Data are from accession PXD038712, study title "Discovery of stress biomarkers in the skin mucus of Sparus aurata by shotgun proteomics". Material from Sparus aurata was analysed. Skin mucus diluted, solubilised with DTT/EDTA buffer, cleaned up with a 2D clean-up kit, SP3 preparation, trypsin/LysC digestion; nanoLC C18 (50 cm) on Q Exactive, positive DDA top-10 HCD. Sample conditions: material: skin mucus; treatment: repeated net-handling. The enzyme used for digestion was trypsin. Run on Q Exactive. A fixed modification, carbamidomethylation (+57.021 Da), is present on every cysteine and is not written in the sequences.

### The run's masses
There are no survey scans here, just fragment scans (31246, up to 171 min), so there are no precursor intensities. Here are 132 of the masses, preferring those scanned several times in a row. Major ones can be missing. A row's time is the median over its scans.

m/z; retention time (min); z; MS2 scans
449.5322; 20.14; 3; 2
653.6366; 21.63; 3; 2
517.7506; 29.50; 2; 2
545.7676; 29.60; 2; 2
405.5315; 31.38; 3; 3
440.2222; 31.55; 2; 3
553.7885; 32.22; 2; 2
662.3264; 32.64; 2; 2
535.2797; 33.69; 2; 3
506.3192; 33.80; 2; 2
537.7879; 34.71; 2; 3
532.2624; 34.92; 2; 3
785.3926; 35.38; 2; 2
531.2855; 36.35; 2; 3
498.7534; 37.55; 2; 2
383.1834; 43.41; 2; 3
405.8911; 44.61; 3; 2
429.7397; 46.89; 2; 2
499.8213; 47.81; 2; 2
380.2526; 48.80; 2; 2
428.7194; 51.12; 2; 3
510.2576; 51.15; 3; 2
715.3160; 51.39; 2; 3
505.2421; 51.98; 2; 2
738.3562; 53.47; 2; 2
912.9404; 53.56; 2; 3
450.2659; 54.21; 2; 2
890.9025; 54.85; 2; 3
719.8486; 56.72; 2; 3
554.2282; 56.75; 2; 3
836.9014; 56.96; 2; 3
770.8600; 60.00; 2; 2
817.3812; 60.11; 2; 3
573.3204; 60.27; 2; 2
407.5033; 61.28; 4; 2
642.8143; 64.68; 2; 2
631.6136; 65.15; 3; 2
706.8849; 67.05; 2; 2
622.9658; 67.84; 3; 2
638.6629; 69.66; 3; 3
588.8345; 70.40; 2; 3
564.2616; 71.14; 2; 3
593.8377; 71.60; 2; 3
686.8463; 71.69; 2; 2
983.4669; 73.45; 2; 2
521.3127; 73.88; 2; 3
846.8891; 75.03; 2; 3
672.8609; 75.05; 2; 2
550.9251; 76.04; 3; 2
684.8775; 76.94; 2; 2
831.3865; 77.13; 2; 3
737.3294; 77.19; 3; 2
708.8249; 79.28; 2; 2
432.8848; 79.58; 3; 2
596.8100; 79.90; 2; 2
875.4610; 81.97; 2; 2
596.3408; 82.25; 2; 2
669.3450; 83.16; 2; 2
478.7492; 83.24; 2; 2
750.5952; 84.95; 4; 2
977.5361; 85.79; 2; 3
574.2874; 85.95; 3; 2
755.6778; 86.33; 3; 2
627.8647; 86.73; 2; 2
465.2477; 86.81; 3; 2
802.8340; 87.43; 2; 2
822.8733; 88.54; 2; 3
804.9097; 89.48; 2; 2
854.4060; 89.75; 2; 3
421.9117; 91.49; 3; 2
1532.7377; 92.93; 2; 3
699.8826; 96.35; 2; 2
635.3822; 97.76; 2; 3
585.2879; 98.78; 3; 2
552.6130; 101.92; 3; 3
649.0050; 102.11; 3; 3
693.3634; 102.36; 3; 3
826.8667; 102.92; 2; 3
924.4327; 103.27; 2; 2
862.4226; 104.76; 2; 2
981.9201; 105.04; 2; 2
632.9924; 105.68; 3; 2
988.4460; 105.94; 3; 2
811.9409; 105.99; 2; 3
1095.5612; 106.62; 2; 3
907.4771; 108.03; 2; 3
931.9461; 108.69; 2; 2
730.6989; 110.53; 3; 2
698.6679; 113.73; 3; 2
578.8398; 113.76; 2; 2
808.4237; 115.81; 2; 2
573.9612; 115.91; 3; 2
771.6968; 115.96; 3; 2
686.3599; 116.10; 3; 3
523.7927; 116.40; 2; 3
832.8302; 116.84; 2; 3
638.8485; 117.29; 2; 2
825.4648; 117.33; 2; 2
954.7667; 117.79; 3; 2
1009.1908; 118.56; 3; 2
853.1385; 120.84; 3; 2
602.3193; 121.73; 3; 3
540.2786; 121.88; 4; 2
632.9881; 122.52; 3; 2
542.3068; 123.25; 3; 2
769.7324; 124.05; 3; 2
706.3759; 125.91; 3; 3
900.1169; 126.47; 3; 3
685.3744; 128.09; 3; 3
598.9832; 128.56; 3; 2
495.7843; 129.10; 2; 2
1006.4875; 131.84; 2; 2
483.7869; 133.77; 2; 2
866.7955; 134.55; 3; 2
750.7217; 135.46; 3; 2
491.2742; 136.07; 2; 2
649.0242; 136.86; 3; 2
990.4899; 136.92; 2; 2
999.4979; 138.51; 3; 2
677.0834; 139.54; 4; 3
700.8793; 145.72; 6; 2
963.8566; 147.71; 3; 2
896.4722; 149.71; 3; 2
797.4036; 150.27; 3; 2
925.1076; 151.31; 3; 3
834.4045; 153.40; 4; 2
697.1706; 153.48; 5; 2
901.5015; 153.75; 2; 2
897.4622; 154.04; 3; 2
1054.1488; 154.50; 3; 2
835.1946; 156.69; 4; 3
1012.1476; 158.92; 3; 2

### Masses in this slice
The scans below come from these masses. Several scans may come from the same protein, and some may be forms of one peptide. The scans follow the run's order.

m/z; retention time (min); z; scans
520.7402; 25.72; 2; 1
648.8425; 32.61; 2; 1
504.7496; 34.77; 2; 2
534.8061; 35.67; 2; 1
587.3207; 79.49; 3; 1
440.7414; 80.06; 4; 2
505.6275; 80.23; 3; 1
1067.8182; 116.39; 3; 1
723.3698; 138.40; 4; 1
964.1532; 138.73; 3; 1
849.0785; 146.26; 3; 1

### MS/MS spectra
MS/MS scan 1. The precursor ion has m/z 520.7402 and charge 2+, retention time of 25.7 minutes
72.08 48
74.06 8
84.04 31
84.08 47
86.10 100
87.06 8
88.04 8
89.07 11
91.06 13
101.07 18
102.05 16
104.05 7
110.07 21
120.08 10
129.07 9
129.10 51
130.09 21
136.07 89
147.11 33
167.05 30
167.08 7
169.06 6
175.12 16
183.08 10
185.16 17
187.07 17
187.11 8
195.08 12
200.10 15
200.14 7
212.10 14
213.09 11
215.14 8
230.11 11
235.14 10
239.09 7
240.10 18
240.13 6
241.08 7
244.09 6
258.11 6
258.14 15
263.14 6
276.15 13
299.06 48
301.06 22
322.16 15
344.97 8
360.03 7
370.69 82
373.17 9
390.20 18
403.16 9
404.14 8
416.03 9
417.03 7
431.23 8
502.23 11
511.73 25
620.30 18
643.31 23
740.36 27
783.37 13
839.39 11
Hits:
1. QEYVMNEK (prob. 99%)
Marked peaks: imm. V 72.08 | imm. E-H2O 84.04 | imm. K-NH3 84.08 | imm. N 87.06 | a1 101.07 | imm. E 102.05 | imm. M 104.05 | y1-H2O 129.10 | y1-NH3 130.09 | imm. Y 136.07 | y1 147.11 | a2 230.11 | b2-H2O 240.10 | b2-NH3 241.08 | b2 258.11 | y2-H2O 258.14 | y2 276.15 | y3-NH3 373.17 | y3 390.20 | b3-H2O 403.16 | b3-NH3 404.14 | b4-H2O 502.23 | precursor-H2O++ 511.73 | y5 620.30 | y6 783.37

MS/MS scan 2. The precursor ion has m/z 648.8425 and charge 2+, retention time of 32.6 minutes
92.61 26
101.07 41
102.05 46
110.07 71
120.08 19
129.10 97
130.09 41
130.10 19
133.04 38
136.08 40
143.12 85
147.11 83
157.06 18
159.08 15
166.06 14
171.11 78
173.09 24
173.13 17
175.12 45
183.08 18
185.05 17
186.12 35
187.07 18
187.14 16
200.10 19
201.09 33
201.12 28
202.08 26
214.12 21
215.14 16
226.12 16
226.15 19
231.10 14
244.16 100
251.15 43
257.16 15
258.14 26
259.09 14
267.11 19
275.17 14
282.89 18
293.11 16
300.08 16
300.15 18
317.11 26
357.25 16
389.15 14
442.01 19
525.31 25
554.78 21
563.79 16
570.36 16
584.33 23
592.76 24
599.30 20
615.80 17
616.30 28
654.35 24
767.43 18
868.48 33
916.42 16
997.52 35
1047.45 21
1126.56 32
Hits:
1. VAEETIEHLQK (prob. 99%)
Marked peaks: imm. Q 101.07 | imm. E 102.05 | imm. H 110.07 | y1-H2O 129.10 | y1-NH3 130.09 | a2 143.12 | y1 147.11 | b2 171.11 | y2-H2O 257.16 | y2-NH3 258.14 | y2 275.17 | b3 300.15 | y4 525.31 | y9-H2O++ 554.78 | y9++ 563.79 | y10++ 599.30 | y5 654.35 | y6 767.43 | y7 868.48 | y8 997.52 | y9 1126.56

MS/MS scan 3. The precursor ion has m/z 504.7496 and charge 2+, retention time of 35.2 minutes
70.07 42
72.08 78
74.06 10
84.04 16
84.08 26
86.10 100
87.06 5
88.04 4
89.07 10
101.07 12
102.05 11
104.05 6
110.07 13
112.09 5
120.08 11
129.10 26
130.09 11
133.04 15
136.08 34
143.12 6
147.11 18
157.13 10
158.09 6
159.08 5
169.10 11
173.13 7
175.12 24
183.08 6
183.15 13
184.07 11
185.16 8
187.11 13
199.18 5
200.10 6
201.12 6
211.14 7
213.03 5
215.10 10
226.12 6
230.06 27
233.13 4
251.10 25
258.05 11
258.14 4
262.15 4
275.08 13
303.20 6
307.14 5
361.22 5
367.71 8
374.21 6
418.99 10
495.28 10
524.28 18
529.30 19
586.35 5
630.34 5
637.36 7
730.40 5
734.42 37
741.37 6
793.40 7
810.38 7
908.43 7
Hits:
1. CNPIYVSR (prob. 99%)
Marked peaks: imm. P 70.07 | imm. V 72.08 | imm. L/I 86.10 | imm. N 87.06 | imm. R-NH3 112.09 | a1 133.04 | imm. Y 136.08 | y1-NH3 158.09 | int VS-H2O 169.10 | y1 175.12 | int PI-CO 183.15 | int VS 187.11 | int PI 211.14 | b2-NH3 258.05 | y2 262.15 | b2 275.08 | y3 361.22 | y6++ 367.71 | y4 524.28 | y5 637.36 | y6 734.42

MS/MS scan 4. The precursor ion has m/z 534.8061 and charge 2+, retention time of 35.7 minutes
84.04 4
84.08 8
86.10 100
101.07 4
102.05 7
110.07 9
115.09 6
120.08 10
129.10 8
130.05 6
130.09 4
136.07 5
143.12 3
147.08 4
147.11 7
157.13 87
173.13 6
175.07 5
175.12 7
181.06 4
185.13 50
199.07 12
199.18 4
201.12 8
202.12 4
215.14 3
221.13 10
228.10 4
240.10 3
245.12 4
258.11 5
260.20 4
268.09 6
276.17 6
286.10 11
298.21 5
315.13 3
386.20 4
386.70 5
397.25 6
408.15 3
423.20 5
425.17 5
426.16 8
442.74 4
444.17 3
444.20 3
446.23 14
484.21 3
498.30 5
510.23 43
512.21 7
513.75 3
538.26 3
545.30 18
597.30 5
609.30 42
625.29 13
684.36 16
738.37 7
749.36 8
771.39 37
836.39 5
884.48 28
Hits:
1. AILSGETHIK (prob. 99%)
Marked peaks: imm. E-H2O 84.04 | imm. K-NH3 84.08 | imm. L/I 86.10 | imm. E 102.05 | imm. H 110.07 | y1-H2O 129.10 | y1-NH3 130.09 | y1 147.11 | a2 157.13 | int LS-CO 173.13 | b2 185.13 | int LS 201.12 | y2 260.20 | b3 298.21 | y7++ 386.20 | y3 397.25 | int GETH 425.17 | y8++ 442.74 | y4 498.30 | y6 684.36 | y7 771.39 | y8 884.48

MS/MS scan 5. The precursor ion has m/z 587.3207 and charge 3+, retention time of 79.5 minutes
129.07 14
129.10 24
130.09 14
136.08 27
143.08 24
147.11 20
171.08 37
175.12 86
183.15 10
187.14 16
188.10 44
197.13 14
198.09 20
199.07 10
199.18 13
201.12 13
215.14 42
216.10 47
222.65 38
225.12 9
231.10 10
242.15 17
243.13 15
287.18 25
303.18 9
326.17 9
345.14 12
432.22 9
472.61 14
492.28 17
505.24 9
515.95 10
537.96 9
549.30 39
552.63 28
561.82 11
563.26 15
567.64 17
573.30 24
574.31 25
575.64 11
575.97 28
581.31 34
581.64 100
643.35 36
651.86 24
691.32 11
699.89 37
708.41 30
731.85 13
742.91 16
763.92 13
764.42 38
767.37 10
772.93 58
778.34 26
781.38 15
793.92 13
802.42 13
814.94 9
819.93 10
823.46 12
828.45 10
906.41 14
Hits:
1. NTELYRPALEELRR (prob. 99%)
Marked peaks: imm. Y 136.08 | y1 175.12 | a2 188.10 | b2-H2O 198.09 | b2-NH3 199.07 | int EL-CO 215.14 | b2 216.10 | y3++ 222.65 | int EL-H2O 225.12 | int TE 231.10 | int EL 243.13 | y4++ 287.18 | b3 345.14 | y11+++ 472.61 | y8++ 492.28 | y13+++ 549.30 | y9-NH3++ 561.82 | precursor-H2O+++ 581.31 | precursor-NH3+++ 581.64 | y10-NH3++ 643.35 | y10++ 651.86 | y11-NH3++ 699.89 | y11++ 708.41 | y12-H2O++ 763.92 | y12-NH3++ 764.42 | y12++ 772.93 | y13-NH3++ 814.94

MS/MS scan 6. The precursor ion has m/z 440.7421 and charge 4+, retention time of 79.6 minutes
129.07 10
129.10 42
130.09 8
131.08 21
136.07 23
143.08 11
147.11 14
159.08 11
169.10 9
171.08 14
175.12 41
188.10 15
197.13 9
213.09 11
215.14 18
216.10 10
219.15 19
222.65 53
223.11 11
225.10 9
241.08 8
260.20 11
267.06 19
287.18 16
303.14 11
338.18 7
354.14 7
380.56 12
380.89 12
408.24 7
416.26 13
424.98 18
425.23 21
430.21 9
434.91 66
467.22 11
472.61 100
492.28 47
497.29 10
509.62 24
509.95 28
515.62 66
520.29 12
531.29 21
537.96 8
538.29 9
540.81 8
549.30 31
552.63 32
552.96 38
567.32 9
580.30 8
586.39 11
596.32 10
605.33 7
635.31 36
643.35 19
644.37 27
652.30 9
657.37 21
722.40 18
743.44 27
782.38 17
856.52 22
Same neutral mass as scan 5, in a different charge state and at about the same time. Recurring here: that scan's b2, y1, y3++, y4++, y8++, y11+++ and y13+++.
Hits:
1. NTELYRPALEELRR (prob. 99%)
Marked peaks: imm. Y 136.07 | y1 175.12 | a2 188.10 | b2 216.10 | y3++ 222.65 | y4++ 287.18 | y9+++ 380.56 | y9+++ isotope 380.89 | y6++ 408.24 | y10+++ 434.91 | y11+++ 472.61 | y8++ 492.28 | y12+++ 515.62 | y13+++ 549.30 | y10-NH3++ 643.35

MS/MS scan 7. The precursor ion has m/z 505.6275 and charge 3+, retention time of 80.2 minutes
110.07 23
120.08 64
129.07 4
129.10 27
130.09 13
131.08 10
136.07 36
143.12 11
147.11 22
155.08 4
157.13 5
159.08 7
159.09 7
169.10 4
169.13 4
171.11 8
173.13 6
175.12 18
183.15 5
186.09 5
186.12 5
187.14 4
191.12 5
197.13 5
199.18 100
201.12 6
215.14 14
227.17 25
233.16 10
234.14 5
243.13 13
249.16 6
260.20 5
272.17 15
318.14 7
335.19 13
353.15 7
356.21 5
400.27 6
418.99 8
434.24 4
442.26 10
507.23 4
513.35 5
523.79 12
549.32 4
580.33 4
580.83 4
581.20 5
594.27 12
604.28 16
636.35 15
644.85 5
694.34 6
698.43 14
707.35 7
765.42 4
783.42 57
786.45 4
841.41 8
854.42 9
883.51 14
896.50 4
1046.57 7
Hits:
1. LLELYGQGQIKPR (prob. 99%)
Marked peaks: imm. Y 136.07 | y1 175.12 | a2 199.18 | b2 227.17 | y2 272.17 | b3 356.21 | y3 400.27 | y8++ 442.26 | y4 513.35 | y9++ 523.79 | y10++ 580.33 | y11++ 644.85 | y6 698.43 | y8 883.51 | y9 1046.57
Likely co-fragmented peptide: LIFSTITSK, charge 2, m/z 505.30; its peaks: y1 147.11 | y2 234.14 | y3 335.19 | y5 549.32 | y6 636.35 | y7 783.42 | y8 896.50

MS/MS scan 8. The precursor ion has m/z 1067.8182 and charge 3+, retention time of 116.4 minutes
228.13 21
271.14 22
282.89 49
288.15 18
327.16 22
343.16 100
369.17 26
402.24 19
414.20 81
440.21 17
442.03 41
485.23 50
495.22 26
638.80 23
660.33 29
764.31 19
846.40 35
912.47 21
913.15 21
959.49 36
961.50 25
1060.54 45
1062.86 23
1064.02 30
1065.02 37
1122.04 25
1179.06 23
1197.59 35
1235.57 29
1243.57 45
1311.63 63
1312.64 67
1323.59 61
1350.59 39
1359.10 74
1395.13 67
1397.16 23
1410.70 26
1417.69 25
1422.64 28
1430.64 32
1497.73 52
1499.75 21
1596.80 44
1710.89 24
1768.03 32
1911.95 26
Hits:
1. DVQAAACEDDSQSDIVSVNHTLWEENIR (prob. 99%)
Marked peaks: int VQ 228.13 | int QAA 271.14 | b3 343.16 | y3 402.24 | b4 414.20 | b5 485.23 | y5 660.33 | y6 846.40 | y7 959.49 | y8 1060.54 | y18++ 1064.02 | y20++ 1179.06 | y9 1197.59 | y21++ 1243.57 | y10 1311.63 | y10 isotope 1312.64 | y22++ 1323.59 | y23-NH3++ 1350.59 | y23++ 1359.10 | y11 1410.70 | y12 1497.73 | y13 1596.80 | y16 1911.95

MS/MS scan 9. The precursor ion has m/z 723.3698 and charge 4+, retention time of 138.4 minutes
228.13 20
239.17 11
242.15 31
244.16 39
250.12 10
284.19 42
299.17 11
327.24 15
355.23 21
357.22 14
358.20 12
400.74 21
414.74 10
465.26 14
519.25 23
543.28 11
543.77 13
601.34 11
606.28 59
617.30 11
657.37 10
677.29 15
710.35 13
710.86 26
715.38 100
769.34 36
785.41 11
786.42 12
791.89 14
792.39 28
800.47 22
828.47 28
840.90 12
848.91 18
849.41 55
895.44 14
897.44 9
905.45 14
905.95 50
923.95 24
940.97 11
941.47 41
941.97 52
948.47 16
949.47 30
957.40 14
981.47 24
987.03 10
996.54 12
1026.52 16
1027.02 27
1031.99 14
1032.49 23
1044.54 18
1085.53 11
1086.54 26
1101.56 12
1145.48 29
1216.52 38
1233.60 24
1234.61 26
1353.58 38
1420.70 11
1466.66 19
Hits:
1. LSRPFNITDGPLLLHASTGMYSSQER (prob. 99%)
Marked peaks: int NI 228.13 | b3 357.22 | b6++ 358.20 | b7++ 414.74 | b8++ 465.26 | y4 519.25 | b5 601.34 | y5 606.28 | y12++ 677.29 | b6 715.38 | y6 769.34 | a7 800.47 | b7 828.47 | y16++ 895.44 | y24+++ 897.44 | y17++ 923.95 | y8 957.40 | y18++ 981.47 | b19-H2O++ 987.03 | y19++ 1031.99 | y19++ isotope 1032.49 | b9 1044.54 | b10 1101.56 | y10 1145.48 | y11 1216.52 | y12 1353.58 | y13 1466.66

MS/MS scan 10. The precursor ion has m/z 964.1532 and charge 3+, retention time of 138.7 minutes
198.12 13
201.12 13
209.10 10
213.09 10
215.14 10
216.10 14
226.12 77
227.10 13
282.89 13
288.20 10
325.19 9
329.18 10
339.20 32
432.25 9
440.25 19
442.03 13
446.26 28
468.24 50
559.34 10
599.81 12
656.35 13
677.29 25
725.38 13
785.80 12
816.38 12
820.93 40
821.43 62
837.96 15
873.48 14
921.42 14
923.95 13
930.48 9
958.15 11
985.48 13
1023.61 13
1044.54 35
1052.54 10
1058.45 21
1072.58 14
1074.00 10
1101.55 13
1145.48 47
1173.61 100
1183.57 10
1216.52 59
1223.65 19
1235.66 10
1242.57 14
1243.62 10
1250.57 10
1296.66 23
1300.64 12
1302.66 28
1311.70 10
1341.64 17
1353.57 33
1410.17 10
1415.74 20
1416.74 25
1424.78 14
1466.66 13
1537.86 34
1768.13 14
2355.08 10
Same neutral mass as scan 9, at another charge and at about the same time. The peaks in common include that scan's b9, b10, y10, y11, y12, y12++, y13 and y17++.
Hits:
1. LSRPFNITDGPLLLHASTGMYSSQER (prob. 90%)
Marked peaks: b2 201.12 | int NIT 329.18 | b11++ 599.81 | b12++ 656.35 | y12++ 677.29 | b15++ 837.96 | b16++ 873.48 | y17++ 923.95 | precursor-H2O+++ 958.15 | b9 1044.54 | b20-H2O++ 1052.54 | y9 1058.45 | b10 1101.55 | y10 1145.48 | y11 1216.52 | b12 1311.70 | y12 1353.57 | b13 1424.78 | y13 1466.66 | b14 1537.86
Likely co-fragmented peptide: EGVPQLEPDSMALIGLEK, charge 2, m/z 963.50; its peaks: y4 446.26 | y5 559.34 | y11 1173.61 | y12 1302.66 | y13 1415.74

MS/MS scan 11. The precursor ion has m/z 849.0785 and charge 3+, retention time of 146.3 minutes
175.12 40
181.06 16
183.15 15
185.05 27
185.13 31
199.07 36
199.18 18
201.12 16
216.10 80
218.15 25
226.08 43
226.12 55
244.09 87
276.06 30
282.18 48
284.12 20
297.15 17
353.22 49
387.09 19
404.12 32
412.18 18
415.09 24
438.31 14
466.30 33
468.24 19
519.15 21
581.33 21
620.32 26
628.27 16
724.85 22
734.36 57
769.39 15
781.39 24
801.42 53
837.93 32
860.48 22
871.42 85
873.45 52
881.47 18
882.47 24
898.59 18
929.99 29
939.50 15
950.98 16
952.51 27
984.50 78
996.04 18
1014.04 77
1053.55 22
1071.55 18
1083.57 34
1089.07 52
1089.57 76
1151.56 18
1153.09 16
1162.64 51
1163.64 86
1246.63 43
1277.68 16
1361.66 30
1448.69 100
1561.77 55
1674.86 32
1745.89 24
Hits:
1. NECDPALALLSDYVLHNSNIMR (prob. 99%)
Marked peaks: y1 175.12 | int AL 185.13 | int LS 201.12 | a2 216.10 | b2-H2O 226.08 | b2 244.09 | int CD 276.06 | int PAL 282.18 | int DPA 284.12 | int PALA 353.22 | b3-NH3 387.09 | b3 404.12 | int PALAL 466.30 | b4 519.15 | y5 620.32 | y12++ 724.85 | y6 734.36 | y13++ 781.39 | y14++ 837.93 | y7 871.42 | y15++ 873.45 | y16++ 929.99 | y8 984.50 | y18++ 1014.04 | y19++ 1071.55 | y9 1083.57 | y20++ 1151.56 | y10 1246.63 | y11 1361.66 | y12 1448.69 | y13 1561.77 | y14 1674.86 | y15 1745.89

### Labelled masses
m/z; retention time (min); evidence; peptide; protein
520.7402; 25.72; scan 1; QEYVMNEK; Protein-glutamine gamma-glutamyltransferase 2 (A0A671URP0)
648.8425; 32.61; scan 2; VAEETIEHLQK; RNF40
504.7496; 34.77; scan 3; CNPIYVSR; Protein-glutamine gamma-glutamyltransferase 2 (A0A671URP0)
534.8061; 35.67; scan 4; AILSGETHIK; Protein-glutamine gamma-glutamyltransferase 2 (A0A671URP0)
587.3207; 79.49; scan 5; NTELYRPALEELRR; PSMD2
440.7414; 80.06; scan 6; NTELYRPALEELRR; PSMD2
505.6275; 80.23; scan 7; LLELYGQGQIKPR; VAT1
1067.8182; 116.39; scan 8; DVQAAACEDDSQSDIVSVNHTLWEENIR; RNF40
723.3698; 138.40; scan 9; LSRPFNITDGPLLLHASTGMYSSQER; Protein-glutamine gamma-glutamyltransferase 2 (A0A671URP0)
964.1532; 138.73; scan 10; LSRPFNITDGPLLLHASTGMYSSQER; Protein-glutamine gamma-glutamyltransferase 2 (A0A671URP0)
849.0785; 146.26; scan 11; NECDPALALLSDYVLHNSNIMR; PSMD2

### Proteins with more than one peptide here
- Scans 1, 3, 4, 9 and 10: 4 peptides of Protein-glutamine gamma-glutamyltransferase 2 (A0A671URP0). These scans cover residues 47-72, 162-169, 220-227 and 385-394 of its 460 residues.
- Scans 2 and 8: 2 peptides of E3 ubiquitin protein ligase (RNF40, A0A671W5H6). These scans cover residues 301-328 and 771-781 of its 1040 residues.
- Scans 5, 6 and 11: 2 peptides of 26S proteasome non-ATPase regulatory subunit 2 (PSMD2, A0A671XJV0). These scans cover residues 63-76 and 453-474 of its 906 residues.